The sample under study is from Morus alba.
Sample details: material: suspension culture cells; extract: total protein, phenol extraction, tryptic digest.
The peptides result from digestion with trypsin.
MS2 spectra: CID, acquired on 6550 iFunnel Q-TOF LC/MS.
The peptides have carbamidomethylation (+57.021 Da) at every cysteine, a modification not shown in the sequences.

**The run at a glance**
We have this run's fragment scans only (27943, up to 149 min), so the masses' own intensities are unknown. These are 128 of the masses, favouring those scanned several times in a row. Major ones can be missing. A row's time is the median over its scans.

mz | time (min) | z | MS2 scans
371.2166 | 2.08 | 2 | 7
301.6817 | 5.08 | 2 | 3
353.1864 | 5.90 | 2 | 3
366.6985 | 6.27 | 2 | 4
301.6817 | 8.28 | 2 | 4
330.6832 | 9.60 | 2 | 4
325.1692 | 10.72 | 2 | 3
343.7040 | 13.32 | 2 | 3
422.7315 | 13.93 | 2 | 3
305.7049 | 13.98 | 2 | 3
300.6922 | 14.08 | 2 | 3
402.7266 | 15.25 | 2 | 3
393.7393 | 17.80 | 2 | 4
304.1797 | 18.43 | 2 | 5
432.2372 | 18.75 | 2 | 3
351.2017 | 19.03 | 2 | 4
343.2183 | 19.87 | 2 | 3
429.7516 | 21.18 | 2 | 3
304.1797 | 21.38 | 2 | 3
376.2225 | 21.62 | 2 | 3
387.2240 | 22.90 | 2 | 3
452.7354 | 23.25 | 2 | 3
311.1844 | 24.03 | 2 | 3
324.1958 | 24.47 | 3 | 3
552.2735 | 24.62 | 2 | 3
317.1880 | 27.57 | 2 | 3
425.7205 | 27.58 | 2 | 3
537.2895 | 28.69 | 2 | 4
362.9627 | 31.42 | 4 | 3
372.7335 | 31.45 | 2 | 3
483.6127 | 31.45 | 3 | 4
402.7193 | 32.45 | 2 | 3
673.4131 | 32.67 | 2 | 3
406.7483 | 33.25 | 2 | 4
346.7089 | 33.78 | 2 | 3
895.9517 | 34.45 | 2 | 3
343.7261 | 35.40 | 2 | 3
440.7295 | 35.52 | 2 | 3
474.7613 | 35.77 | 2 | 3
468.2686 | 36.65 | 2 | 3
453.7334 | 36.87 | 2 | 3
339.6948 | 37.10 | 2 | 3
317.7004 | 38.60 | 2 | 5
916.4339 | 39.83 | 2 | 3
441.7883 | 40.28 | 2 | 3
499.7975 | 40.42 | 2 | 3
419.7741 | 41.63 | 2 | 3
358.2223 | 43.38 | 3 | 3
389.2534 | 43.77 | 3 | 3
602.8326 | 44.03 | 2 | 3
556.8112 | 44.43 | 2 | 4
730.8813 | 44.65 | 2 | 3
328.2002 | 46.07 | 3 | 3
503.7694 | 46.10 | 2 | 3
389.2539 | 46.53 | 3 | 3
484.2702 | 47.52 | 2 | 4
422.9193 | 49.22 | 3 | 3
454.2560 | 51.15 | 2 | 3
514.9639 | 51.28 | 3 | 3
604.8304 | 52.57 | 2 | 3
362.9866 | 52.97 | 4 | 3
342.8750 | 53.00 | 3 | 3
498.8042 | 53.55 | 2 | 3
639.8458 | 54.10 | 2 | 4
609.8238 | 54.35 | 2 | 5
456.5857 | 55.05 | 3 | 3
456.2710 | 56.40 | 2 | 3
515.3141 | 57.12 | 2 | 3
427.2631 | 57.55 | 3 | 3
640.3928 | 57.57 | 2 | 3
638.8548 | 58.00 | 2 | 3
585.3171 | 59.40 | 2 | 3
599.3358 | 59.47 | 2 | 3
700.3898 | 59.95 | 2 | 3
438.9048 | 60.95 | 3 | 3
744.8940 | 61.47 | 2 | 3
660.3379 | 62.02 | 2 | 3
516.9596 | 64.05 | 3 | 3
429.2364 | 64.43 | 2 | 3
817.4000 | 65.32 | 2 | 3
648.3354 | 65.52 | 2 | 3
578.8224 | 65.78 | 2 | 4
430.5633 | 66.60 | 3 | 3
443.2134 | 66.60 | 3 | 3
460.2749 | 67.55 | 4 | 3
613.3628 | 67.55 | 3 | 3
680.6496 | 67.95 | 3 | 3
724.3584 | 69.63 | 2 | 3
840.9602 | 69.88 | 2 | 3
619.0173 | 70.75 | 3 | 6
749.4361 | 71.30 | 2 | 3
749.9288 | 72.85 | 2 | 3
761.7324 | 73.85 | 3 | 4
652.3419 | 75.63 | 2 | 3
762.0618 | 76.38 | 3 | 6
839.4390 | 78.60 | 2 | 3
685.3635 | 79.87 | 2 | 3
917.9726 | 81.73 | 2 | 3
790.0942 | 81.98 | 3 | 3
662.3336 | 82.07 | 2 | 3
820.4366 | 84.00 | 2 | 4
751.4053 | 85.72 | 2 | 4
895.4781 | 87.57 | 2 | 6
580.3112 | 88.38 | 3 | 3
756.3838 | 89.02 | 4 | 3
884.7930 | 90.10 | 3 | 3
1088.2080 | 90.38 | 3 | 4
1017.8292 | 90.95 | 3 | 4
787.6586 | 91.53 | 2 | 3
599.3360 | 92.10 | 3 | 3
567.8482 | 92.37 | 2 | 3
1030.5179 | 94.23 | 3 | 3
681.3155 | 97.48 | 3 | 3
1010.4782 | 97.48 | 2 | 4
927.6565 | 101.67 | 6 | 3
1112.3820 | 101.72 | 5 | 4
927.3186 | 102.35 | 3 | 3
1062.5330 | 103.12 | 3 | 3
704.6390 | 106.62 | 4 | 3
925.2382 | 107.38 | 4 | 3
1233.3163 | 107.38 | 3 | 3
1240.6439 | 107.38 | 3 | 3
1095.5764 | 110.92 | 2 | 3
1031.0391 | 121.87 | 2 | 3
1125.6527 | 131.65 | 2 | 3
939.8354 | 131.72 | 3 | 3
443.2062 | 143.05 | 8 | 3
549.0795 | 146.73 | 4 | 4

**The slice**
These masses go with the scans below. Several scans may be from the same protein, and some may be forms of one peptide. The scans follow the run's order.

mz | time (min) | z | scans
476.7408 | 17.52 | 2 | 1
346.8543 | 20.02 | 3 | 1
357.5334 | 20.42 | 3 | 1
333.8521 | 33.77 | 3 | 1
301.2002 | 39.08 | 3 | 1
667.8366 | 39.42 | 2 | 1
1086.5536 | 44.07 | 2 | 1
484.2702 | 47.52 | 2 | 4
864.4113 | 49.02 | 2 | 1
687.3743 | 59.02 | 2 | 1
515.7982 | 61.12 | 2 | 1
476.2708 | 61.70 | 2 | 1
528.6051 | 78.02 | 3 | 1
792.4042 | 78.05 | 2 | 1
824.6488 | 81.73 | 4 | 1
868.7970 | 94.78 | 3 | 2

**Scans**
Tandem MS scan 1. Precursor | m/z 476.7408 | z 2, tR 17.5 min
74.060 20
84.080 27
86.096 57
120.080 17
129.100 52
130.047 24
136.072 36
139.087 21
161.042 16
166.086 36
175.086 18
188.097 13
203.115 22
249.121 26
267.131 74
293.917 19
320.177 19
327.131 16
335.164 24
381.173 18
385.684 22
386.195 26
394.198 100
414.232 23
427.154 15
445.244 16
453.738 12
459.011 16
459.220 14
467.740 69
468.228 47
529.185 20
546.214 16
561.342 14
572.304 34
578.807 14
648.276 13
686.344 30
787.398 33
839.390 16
Top candidate: LKDSQNTF (0.90)
Protein: dihydrolipoyllysine-residue succinyltransferase (L484_011938, W9R4B7, Morus notabilis)
Fragment annotation:
74.060 20 Imm-T
84.080 27 Imm-K-NH3
86.096 57 Imm-L/I
120.080 17 Imm-F
129.100 52 n/a
130.047 24 n/a
136.072 36 n/a
139.087 21 n/a
161.042 16 n/a
166.086 36 y1
175.086 18 n/a
188.097 13 n/a
203.115 22 n/a
249.121 26 y2-H2O
267.131 74 y2
293.917 19 n/a
320.177 19 n/a
327.131 16 n/a
335.164 24 b6-NH3^2
381.173 18 y3
385.684 22 b7-NH3^2
386.195 26 n/a
394.198 100 b7^2
414.232 23 n/a
427.154 15 n/a
445.244 16 n/a
453.738 12 n/a
459.011 16 n/a
459.220 14 KDSQ internal
467.740 69 precursor-H2O^2
468.228 47 precursor-NH3^2
529.185 20 n/a
546.214 16 n/a
561.342 14 n/a
572.304 34 b5
578.807 14 n/a
648.276 13 n/a
686.344 30 b6
787.398 33 b7
839.390 16 y7

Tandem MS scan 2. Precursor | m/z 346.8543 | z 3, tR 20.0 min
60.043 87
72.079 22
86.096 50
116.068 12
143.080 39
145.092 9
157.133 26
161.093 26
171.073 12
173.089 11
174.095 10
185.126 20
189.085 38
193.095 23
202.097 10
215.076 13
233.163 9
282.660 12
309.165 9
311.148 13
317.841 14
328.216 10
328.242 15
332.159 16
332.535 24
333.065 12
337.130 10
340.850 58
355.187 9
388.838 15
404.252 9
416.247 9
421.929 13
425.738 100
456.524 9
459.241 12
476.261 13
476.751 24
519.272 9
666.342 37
Top candidate: STALFDKEK (0.95)
Protein: Chaperonin CPN60-like 2 (L484_005105, W9SI39, Morus notabilis)
Fragment annotation:
60.043 87 a1
72.079 22 n/a
86.096 50 Imm-L/I
116.068 12 n/a
143.080 39 n/a
145.092 9 n/a
157.133 26 AL-CO internal
161.093 26 a2
171.073 12 n/a
173.089 11 n/a
174.095 10 n/a
185.126 20 AL internal
189.085 38 b2
193.095 23 n/a
202.097 10 n/a
215.076 13 n/a
233.163 9 n/a
282.660 12 n/a
309.165 9 n/a
311.148 13 n/a
317.841 14 y8^3
328.216 10 n/a
328.242 15 n/a
332.159 16 n/a
332.535 24 n/a
333.065 12 n/a
337.130 10 n/a
340.850 58 precursor-H2O^3
355.187 9 n/a
388.838 15 n/a
404.252 9 y3
416.247 9 n/a
421.929 13 n/a
425.738 100 y7^2
456.524 9 n/a
459.241 12 n/a
476.261 13 y8^2
476.751 24 n/a
519.272 9 y4
666.342 37 y5

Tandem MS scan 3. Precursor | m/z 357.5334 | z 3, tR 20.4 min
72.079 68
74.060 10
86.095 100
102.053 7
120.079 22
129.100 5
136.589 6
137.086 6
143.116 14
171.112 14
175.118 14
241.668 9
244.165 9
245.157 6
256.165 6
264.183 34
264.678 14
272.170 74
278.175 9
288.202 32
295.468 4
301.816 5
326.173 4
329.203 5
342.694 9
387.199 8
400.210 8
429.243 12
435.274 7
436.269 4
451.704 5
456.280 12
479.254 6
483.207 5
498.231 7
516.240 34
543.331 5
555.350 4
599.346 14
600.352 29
Top candidate: IKDVVEDPR (0.99)
Protein: dihydrolipoyllysine-residue succinyltransferase (L484_011938, W9R4B7, Morus notabilis)
Fragment annotation:
72.079 68 Imm-V
74.060 10 n/a
86.095 100 Imm-L/I
102.053 7 Imm-E
120.079 22 n/a
129.100 5 n/a
136.589 6 y2^2
137.086 6 n/a
143.116 14 n/a
171.112 14 n/a
175.118 14 y1
241.668 9 n/a
244.165 9 n/a
245.157 6 n/a
256.165 6 n/a
264.183 34 n/a
264.678 14 n/a
272.170 74 y2
278.175 9 b5^2
288.202 32 n/a
295.468 4 n/a
301.816 5 n/a
326.173 4 n/a
329.203 5 n/a
342.694 9 b6^2
387.199 8 y3
400.210 8 b7^2
429.243 12 n/a
435.274 7 n/a
436.269 4 n/a
451.704 5 n/a
456.280 12 b4
479.254 6 y8^2
483.207 5 n/a
498.231 7 y4-H2O
516.240 34 y4
543.331 5 n/a
555.350 4 b5
599.346 14 n/a
600.352 29 n/a

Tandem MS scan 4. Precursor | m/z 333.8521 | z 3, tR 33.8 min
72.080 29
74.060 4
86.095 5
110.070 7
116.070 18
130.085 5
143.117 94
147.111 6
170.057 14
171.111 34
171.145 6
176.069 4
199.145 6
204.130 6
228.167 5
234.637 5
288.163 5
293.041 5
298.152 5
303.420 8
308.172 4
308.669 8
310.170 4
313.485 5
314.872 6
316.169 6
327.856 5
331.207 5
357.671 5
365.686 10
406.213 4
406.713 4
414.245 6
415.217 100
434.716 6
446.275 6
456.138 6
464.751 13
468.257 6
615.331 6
Top candidate: no confident match

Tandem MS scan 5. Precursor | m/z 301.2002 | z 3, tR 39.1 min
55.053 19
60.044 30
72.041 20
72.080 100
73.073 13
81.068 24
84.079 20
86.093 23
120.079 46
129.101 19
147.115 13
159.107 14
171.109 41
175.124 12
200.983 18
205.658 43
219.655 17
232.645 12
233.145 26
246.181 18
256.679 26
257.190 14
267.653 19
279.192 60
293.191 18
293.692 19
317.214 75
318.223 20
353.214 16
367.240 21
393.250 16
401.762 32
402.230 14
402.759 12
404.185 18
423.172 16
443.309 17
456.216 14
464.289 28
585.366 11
Top candidate: VKPLFAVK (0.95)
Protein: Phosphosulfolactate synthase (L484_014837, W9QER1, Morus notabilis)
Fragment annotation:
55.053 19 n/a
60.044 30 n/a
72.041 20 n/a
72.080 100 Imm-V
73.073 13 n/a
81.068 24 n/a
84.079 20 Imm-K-NH3
86.093 23 n/a
120.079 46 Imm-F
129.101 19 y1-H2O
147.115 13 y1
159.107 14 n/a
171.109 41 n/a
175.124 12 n/a
200.983 18 n/a
205.658 43 n/a
219.655 17 b4^2
232.645 12 y4^2
233.145 26 n/a
246.181 18 y2
256.679 26 n/a
257.190 14 n/a
267.653 19 n/a
279.192 60 n/a
293.191 18 b5^2
293.692 19 n/a
317.214 75 y3
318.223 20 n/a
353.214 16 n/a
367.240 21 n/a
393.250 16 y7-NH3^2
401.762 32 y7^2
402.230 14 n/a
402.759 12 n/a
404.185 18 n/a
423.172 16 n/a
443.309 17 n/a
456.216 14 n/a
464.289 28 y4
585.366 11 b5

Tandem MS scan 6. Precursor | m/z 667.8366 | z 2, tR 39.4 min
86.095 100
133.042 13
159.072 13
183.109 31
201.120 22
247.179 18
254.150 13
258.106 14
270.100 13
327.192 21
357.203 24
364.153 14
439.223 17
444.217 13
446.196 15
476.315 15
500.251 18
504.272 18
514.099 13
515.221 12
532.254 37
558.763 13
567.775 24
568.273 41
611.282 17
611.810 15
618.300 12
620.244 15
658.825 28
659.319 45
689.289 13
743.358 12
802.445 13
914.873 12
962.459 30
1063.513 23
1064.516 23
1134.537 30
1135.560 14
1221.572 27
Top candidate: ISATCNLAEEVK (0.99)
Protein: Outer envelope pore protein 24 (L484_021189, W9SHG8, Morus notabilis)
Fragment annotation:
86.095 100 Imm-L/I
133.042 13 Imm-C(cam)
159.072 13 n/a
183.109 31 n/a
201.120 22 b2
247.179 18 n/a
254.150 13 b3-H2O
258.106 14 n/a
270.100 13 n/a
327.192 21 n/a
357.203 24 n/a
364.153 14 n/a
439.223 17 n/a
444.217 13 n/a
446.196 15 n/a
476.315 15 n/a
500.251 18 n/a
504.272 18 y4
514.099 13 n/a
515.221 12 b5-H2O
532.254 37 y9^2
558.763 13 y10-H2O^2
567.775 24 y10^2
568.273 41 n/a
611.282 17 y11^2
611.810 15 n/a
618.300 12 n/a
620.244 15 n/a
658.825 28 precursor-H2O^2
659.319 45 precursor-NH3^2
689.289 13 n/a
743.358 12 n/a
802.445 13 y7
914.873 12 n/a
962.459 30 y8
1063.513 23 y9
1064.516 23 y9 M+1
1134.537 30 y10
1135.560 14 n/a
1221.572 27 y11

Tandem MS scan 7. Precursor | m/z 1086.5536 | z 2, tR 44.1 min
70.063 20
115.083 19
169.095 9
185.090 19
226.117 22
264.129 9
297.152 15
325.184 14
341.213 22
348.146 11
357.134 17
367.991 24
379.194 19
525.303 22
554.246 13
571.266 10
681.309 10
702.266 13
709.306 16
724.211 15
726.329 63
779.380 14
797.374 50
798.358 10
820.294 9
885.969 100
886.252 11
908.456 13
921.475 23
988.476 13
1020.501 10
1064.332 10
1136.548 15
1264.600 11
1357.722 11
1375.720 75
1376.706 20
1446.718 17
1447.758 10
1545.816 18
Top candidate: SGEGAPQVAPLEQPASQPSPPK (0.90)
Protein: dihydrolipoyllysine-residue succinyltransferase (L484_011938, W9R4B7, Morus notabilis)
Fragment annotation:
70.063 20 Imm-P
115.083 19 n/a
169.095 9 AP internal
185.090 19 PS internal
226.117 22 PQ internal
264.129 9 n/a
297.152 15 APQ internal
325.184 14 PQV internal
341.213 22 y3
348.146 11 n/a
357.134 17 n/a
367.991 24 n/a
379.194 19 PSPP internal
525.303 22 y5
554.246 13 n/a
571.266 10 n/a
681.309 10 n/a
702.266 13 n/a
709.306 16 b8-NH3
724.211 15 n/a
726.329 63 b8
779.380 14 b9-H2O
797.374 50 b9
798.358 10 n/a
820.294 9 n/a
885.969 100 y17^2
886.252 11 n/a
908.456 13 n/a
921.475 23 y18^2
988.476 13 n/a
1020.501 10 n/a
1064.332 10 n/a
1136.548 15 b12
1264.600 11 b13
1357.722 11 y13-H2O
1375.720 75 y13
1376.706 20 n/a
1446.718 17 n/a
1447.758 10 n/a
1545.816 18 y15

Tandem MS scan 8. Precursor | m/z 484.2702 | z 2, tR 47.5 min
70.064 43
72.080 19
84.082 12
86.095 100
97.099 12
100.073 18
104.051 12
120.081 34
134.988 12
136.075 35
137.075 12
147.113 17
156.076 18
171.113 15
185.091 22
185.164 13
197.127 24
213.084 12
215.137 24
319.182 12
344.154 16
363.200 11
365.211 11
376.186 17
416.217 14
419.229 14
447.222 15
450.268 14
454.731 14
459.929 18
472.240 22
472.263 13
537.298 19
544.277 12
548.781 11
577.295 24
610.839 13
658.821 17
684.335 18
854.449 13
Top candidate: LGLM(+15.99)SGFVK (0.99)
Protein: dihydrolipoyllysine-residue succinyltransferase (L484_011938, W9R4B7, Morus notabilis)
Fragment annotation:
70.064 43 n/a
72.080 19 Imm-V
84.082 12 n/a
86.095 100 Imm-L/I
97.099 12 n/a
100.073 18 n/a
104.051 12 Imm-M
120.081 34 Imm-F
134.988 12 n/a
136.075 35 n/a
137.075 12 n/a
147.113 17 y1
156.076 18 n/a
171.113 15 b2
185.091 22 n/a
185.164 13 n/a
197.127 24 n/a
213.084 12 n/a
215.137 24 n/a
319.182 12 n/a
344.154 16 n/a
363.200 11 n/a
365.211 11 n/a
376.186 17 n/a
416.217 14 n/a
419.229 14 n/a
447.222 15 n/a
450.268 14 y4
454.731 14 n/a
459.929 18 n/a
472.240 22 n/a
472.263 13 n/a
537.298 19 y5
544.277 12 n/a
548.781 11 n/a
577.295 24 n/a
610.839 13 n/a
658.821 17 n/a
684.335 18 y6
854.449 13 y8

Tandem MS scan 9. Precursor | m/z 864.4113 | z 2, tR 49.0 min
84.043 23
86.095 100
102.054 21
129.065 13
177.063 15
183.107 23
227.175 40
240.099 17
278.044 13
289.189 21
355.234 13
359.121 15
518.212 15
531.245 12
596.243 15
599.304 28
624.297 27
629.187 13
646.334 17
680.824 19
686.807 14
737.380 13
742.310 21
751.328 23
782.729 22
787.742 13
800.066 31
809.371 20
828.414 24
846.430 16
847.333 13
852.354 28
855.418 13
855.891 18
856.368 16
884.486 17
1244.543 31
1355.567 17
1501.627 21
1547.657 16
Top candidate: LLEQDDYNLGYDAAK (0.99)
Protein: Chaperonin CPN60-like 2 (L484_005105, W9SI39, Morus notabilis)
Fragment annotation:
84.043 23 Imm-E-H2O
86.095 100 Imm-L/I
102.054 21 Imm-E
129.065 13 n/a
177.063 15 n/a
183.107 23 n/a
227.175 40 b2
240.099 17 n/a
278.044 13 n/a
289.189 21 y3
355.234 13 n/a
359.121 15 QDD internal
518.212 15 n/a
531.245 12 n/a
596.243 15 n/a
599.304 28 b5
624.297 27 y6
629.187 13 n/a
646.334 17 n/a
680.824 19 n/a
686.807 14 y12^2
737.380 13 y7
742.310 21 y13-H2O^2
751.328 23 y13^2
782.729 22 n/a
787.742 13 n/a
800.066 31 n/a
809.371 20 n/a
828.414 24 n/a
846.430 16 n/a
847.333 13 n/a
852.354 28 n/a
855.418 13 precursor-H2O^2
855.891 18 precursor-NH3^2
856.368 16 n/a
884.486 17 n/a
1244.543 31 y11
1355.567 17 y12-NH3
1501.627 21 y13
1547.657 16 n/a

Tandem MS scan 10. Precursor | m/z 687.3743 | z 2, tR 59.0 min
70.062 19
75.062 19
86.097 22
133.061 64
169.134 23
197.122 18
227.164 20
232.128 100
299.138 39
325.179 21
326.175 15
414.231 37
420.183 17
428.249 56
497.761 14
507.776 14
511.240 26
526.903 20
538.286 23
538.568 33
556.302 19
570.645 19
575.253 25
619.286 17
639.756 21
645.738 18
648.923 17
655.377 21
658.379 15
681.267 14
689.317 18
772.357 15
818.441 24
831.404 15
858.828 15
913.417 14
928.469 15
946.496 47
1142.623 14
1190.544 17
Top candidate: AAISALQYQPVVN (0.99)
Protein: dihydrolipoyllysine-residue succinyltransferase (L484_011938, W9R4B7, Morus notabilis)
Fragment annotation:
70.062 19 Imm-P
75.062 19 n/a
86.097 22 Imm-L/I
133.061 64 y1
169.134 23 n/a
197.122 18 n/a
227.164 20 n/a
232.128 100 y2
299.138 39 n/a
325.179 21 n/a
326.175 15 n/a
414.231 37 b5
420.183 17 QYQ internal
428.249 56 y4
497.761 14 n/a
507.776 14 n/a
511.240 26 n/a
526.903 20 n/a
538.286 23 n/a
538.568 33 n/a
556.302 19 y5
570.645 19 n/a
575.253 25 n/a
619.286 17 n/a
639.756 21 n/a
645.738 18 n/a
648.923 17 n/a
655.377 21 b7
658.379 15 n/a
681.267 14 n/a
689.317 18 n/a
772.357 15 n/a
818.441 24 b8
831.404 15 n/a
858.828 15 n/a
913.417 14 n/a
928.469 15 n/a
946.496 47 b9
1142.623 14 b11
1190.544 17 n/a

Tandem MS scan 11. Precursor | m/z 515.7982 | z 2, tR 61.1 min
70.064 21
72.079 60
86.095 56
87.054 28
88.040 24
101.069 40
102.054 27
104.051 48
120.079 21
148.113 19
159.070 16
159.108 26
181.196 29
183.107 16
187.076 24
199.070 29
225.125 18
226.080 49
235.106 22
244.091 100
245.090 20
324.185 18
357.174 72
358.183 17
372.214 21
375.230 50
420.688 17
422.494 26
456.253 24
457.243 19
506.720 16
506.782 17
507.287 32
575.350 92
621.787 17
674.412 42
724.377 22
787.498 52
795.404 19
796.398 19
Top candidate: NELVSLLSR (0.99)
Protein: Sucrose synthase (L484_003274, W9QY46, Morus notabilis)
Fragment annotation:
70.064 21 n/a
72.079 60 Imm-V
86.095 56 Imm-L/I
87.054 28 a1
88.040 24 n/a
101.069 40 n/a
102.054 27 Imm-E
104.051 48 n/a
120.079 21 n/a
148.113 19 n/a
159.070 16 n/a
159.108 26 n/a
181.196 29 n/a
183.107 16 n/a
187.076 24 n/a
199.070 29 n/a
225.125 18 n/a
226.080 49 b2-H2O
235.106 22 n/a
244.091 100 b2
245.090 20 n/a
324.185 18 n/a
357.174 72 b3
358.183 17 n/a
372.214 21 n/a
375.230 50 y3
420.688 17 n/a
422.494 26 n/a
456.253 24 n/a
457.243 19 n/a
506.720 16 n/a
506.782 17 precursor-H2O^2
507.287 32 precursor-NH3^2
575.350 92 y5
621.787 17 n/a
674.412 42 y6
724.377 22 n/a
787.498 52 y7
795.404 19 n/a
796.398 19 n/a

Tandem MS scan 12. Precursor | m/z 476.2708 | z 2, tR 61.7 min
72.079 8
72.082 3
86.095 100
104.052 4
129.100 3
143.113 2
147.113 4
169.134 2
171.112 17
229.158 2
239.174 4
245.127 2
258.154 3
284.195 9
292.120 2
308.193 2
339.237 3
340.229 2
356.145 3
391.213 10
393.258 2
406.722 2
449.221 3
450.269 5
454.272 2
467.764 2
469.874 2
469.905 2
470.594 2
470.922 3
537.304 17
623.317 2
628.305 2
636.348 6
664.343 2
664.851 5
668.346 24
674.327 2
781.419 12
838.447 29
Against scan 8, this peptide measures about 16.00 Da lighter. Shared peaks include that scan's b2, y1, y4 and y5. Moved by the same mass: scan 8's y6 to 668.346, y8 to 838.447.
Top candidate: LGLMSGFVK (0.99)
Protein: dihydrolipoyllysine-residue succinyltransferase (L484_011938, W9R4B7, Morus notabilis)
Fragment annotation:
72.079 8 n/a
72.082 3 Imm-V
86.095 100 Imm-L/I
104.052 4 Imm-M
129.100 3 y1-H2O
143.113 2 n/a
147.113 4 y1
169.134 2 n/a
171.112 17 b2
229.158 2 y2-NH3
239.174 4 n/a
245.127 2 n/a
258.154 3 n/a
284.195 9 b3
292.120 2 n/a
308.193 2 n/a
339.237 3 n/a
340.229 2 n/a
356.145 3 n/a
391.213 10 y7^2
393.258 2 n/a
406.722 2 n/a
449.221 3 n/a
450.269 5 y4
454.272 2 n/a
467.764 2 precursor-NH3^2
469.874 2 n/a
469.905 2 n/a
470.594 2 n/a
470.922 3 n/a
537.304 17 y5
623.317 2 n/a
628.305 2 n/a
636.348 6 n/a
664.343 2 n/a
664.851 5 n/a
668.346 24 y6
674.327 2 n/a
781.419 12 y7
838.447 29 y8

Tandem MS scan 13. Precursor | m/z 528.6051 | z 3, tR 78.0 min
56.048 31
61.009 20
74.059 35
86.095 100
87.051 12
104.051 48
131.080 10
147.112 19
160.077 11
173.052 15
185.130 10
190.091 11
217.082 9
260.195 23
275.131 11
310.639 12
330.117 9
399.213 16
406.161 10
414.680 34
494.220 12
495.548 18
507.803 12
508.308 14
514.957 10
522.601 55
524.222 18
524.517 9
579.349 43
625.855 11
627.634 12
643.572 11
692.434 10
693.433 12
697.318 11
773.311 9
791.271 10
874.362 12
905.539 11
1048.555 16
Top candidate: MGESITDGTLATFLK (0.85); else something unlisted (0.15)
Protein: dihydrolipoyllysine-residue succinyltransferase (L484_011938, W9R4B7, Morus notabilis)
Fragment annotation:
56.048 31 n/a
61.009 20 n/a
74.059 35 y1^2
86.095 100 Imm-L/I
87.051 12 n/a
104.051 48 Imm-M
131.080 10 n/a
147.112 19 y1
160.077 11 n/a
173.052 15 n/a
185.130 10 n/a
190.091 11 n/a
217.082 9 ES internal
260.195 23 y2
275.131 11 n/a
310.639 12 n/a
330.117 9 n/a
399.213 16 n/a
406.161 10 n/a
414.680 34 n/a
494.220 12 n/a
495.548 18 n/a
507.803 12 n/a
508.308 14 y4
514.957 10 n/a
522.601 55 precursor-H2O^3
524.222 18 n/a
524.517 9 n/a
579.349 43 y5
625.855 11 n/a
627.634 12 n/a
643.572 11 n/a
692.434 10 y6
693.433 12 n/a
697.318 11 n/a
773.311 9 b8-H2O
791.271 10 n/a
874.362 12 b9-H2O
905.539 11 n/a
1048.555 16 y10-H2O

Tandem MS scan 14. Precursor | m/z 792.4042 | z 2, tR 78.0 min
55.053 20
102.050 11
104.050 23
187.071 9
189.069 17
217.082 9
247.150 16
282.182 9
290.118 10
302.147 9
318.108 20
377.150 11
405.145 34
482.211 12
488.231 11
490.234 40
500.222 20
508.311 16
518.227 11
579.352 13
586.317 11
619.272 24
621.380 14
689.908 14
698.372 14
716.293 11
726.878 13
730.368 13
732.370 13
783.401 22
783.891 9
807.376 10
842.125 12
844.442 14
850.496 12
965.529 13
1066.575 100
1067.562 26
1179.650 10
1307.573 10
Top candidate: MGESITDGTLATFLK (0.99)
Protein: dihydrolipoyllysine-residue succinyltransferase (L484_011938, W9R4B7, Morus notabilis)
Fragment annotation:
55.053 20 n/a
102.050 11 n/a
104.050 23 n/a
187.071 9 GE internal
189.069 17 b2
217.082 9 ES internal
247.150 16 n/a
282.182 9 n/a
290.118 10 a3
302.147 9 n/a
318.108 20 b3
377.150 11 a4
405.145 34 b4
482.211 12 n/a
488.231 11 n/a
490.234 40 a5
500.222 20 b5-H2O
508.311 16 y4
518.227 11 b5
579.352 13 y5
586.317 11 n/a
619.272 24 b6
621.380 14 n/a
689.908 14 n/a
698.372 14 y13^2
716.293 11 b7-H2O
726.878 13 y14^2
730.368 13 n/a
732.370 13 n/a
783.401 22 precursor-H2O^2
783.891 9 precursor-NH3^2
807.376 10 n/a
842.125 12 n/a
844.442 14 n/a
850.496 12 y8
965.529 13 y9
1066.575 100 y10
1067.562 26 n/a
1179.650 10 y11
1307.573 10 n/a

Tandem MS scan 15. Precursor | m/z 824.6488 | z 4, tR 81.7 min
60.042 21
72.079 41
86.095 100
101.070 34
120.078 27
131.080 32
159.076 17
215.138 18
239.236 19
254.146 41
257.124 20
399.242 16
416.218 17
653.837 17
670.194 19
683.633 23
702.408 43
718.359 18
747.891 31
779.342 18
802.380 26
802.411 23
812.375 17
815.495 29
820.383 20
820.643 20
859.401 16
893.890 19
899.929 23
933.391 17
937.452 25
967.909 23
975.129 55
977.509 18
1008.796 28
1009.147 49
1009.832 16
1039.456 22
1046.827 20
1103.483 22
Top candidate: GTLTDGTVFDSSYDRNDPIQFELGTGQVIK with a sodium ion in place of a proton (+21.982 Da); the site is not settled (0.40); else something unlisted (0.60)
Protein: peptidylprolyl isomerase (L484_015820, W9RP68, Morus notabilis), if the peptide is right
Fragment annotation:
60.042 21 n/a
72.079 41 Imm-V
86.095 100 Imm-L/I
101.070 34 Imm-Q
120.078 27 n/a
131.080 32 a2
159.076 17 b2
215.138 18 n/a
239.236 19 n/a
254.146 41 b3-H2O
257.124 20 n/a
399.242 16 y8-H2O^2
416.218 17 n/a
653.837 17 n/a
670.194 19 n/a
683.633 23 n/a
702.408 43 y7
718.359 18 n/a
747.891 31 n/a
779.342 18 n/a
802.380 26 n/a
802.411 23 n/a
812.375 17 n/a
815.495 29 y8
820.383 20 precursor-NH3^4
820.643 20 n/a
859.401 16 n/a
893.890 19 n/a
899.929 23 n/a
933.391 17 n/a
937.452 25 n/a
967.909 23 n/a
975.129 55 y26^3
977.509 18 n/a
1008.796 28 y27^3
1009.147 49 n/a
1009.832 16 n/a
1039.456 22 n/a
1046.827 20 n/a
1103.483 22 n/a

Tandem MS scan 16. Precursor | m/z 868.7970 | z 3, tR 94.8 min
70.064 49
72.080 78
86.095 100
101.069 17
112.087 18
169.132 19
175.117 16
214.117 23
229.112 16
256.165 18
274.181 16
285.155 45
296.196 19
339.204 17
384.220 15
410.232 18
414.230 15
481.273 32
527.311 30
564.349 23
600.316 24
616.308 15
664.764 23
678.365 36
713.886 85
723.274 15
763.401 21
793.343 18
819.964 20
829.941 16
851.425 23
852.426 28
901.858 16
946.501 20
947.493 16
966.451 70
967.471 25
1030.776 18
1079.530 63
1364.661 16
Top candidate: AAISALQYQPVVNAVIDGDDIIYR (0.90)
Protein: dihydrolipoyllysine-residue succinyltransferase (L484_011938, W9R4B7, Morus notabilis)
Fragment annotation:
70.064 49 Imm-P
72.080 78 Imm-V
86.095 100 Imm-L/I
101.069 17 n/a
112.087 18 Imm-R-NH3
169.132 19 n/a
175.117 16 y1
214.117 23 VN internal
229.112 16 n/a
256.165 18 b3
274.181 16 n/a
285.155 45 VNA internal
296.196 19 PVV internal
339.204 17 n/a
384.220 15 n/a
410.232 18 n/a
414.230 15 b5
481.273 32 PVVNA internal
527.311 30 b6
564.349 23 y4
600.316 24 n/a
616.308 15 y11-H2O^2
664.764 23 n/a
678.365 36 n/a
713.886 85 n/a
723.274 15 n/a
763.401 21 n/a
793.343 18 n/a
819.964 20 n/a
829.941 16 y15^2
851.425 23 y7
852.426 28 n/a
901.858 16 n/a
946.501 20 b9
947.493 16 n/a
966.451 70 y8
967.471 25 n/a
1030.776 18 n/a
1079.530 63 y9
1364.661 16 n/a

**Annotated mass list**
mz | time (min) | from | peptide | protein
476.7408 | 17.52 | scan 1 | LKDSQNTF | dihydrolipoyllysine-residue succinyltransferase (W9R4B7)
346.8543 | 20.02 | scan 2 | STALFDKEK | Chaperonin CPN60-like 2 (W9SI39)
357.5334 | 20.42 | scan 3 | IKDVVEDPR | dihydrolipoyllysine-residue succinyltransferase (W9R4B7)
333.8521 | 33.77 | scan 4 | unassigned | -
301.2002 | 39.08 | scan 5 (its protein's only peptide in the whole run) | VKPLFAVK | Phosphosulfolactate synthase (W9QER1) (rests on one peptide)
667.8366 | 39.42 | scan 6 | ISATCNLAEEVK | Outer envelope pore protein 24 (W9SHG8)
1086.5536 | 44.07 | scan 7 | SGEGAPQVAPLEQPASQPSPPK | dihydrolipoyllysine-residue succinyltransferase (W9R4B7)
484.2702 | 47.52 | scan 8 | LGLM(+15.99)SGFVK | dihydrolipoyllysine-residue succinyltransferase (W9R4B7)
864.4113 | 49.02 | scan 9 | LLEQDDYNLGYDAAK | Chaperonin CPN60-like 2 (W9SI39)
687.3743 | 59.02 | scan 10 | AAISALQYQPVVN | dihydrolipoyllysine-residue succinyltransferase (W9R4B7)
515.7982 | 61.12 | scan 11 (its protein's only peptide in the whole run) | NELVSLLSR | Sucrose synthase (W9QY46) (rests on one peptide)
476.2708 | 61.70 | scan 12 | LGLMSGFVK | dihydrolipoyllysine-residue succinyltransferase (W9R4B7)
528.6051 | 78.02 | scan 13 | MGESITDGTLATFLK | dihydrolipoyllysine-residue succinyltransferase (W9R4B7)
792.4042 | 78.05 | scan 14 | MGESITDGTLATFLK | dihydrolipoyllysine-residue succinyltransferase (W9R4B7)
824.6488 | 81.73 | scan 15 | GTLTDGTVFDSSYDRNDPIQFELGTGQVIK with a sodium ion in place of a proton (+21.982 Da); the site is not settled (only a guess) | peptidylprolyl isomerase (W9RP68), if the peptide is right
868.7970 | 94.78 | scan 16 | AAISALQYQPVVNAVIDGDDIIYR | dihydrolipoyllysine-residue succinyltransferase (W9R4B7)

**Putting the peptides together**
- Scans 1, 3, 7, 8, 10, 12, 13, 14 and 16: 7 peptides of dihydrolipoyllysine-residue succinyltransferase (L484_011938, W9R4B7, Morus notabilis). These scans cover residues 64-78, 133-154, 211-218, 251-283 and 410-418 of its 424 residues.
- Scans 2 and 9: 2 peptides of Chaperonin CPN60-like 2 (L484_005105, W9SI39, Morus notabilis). These scans cover residues 341-349 and 454-468 of its 528 residues.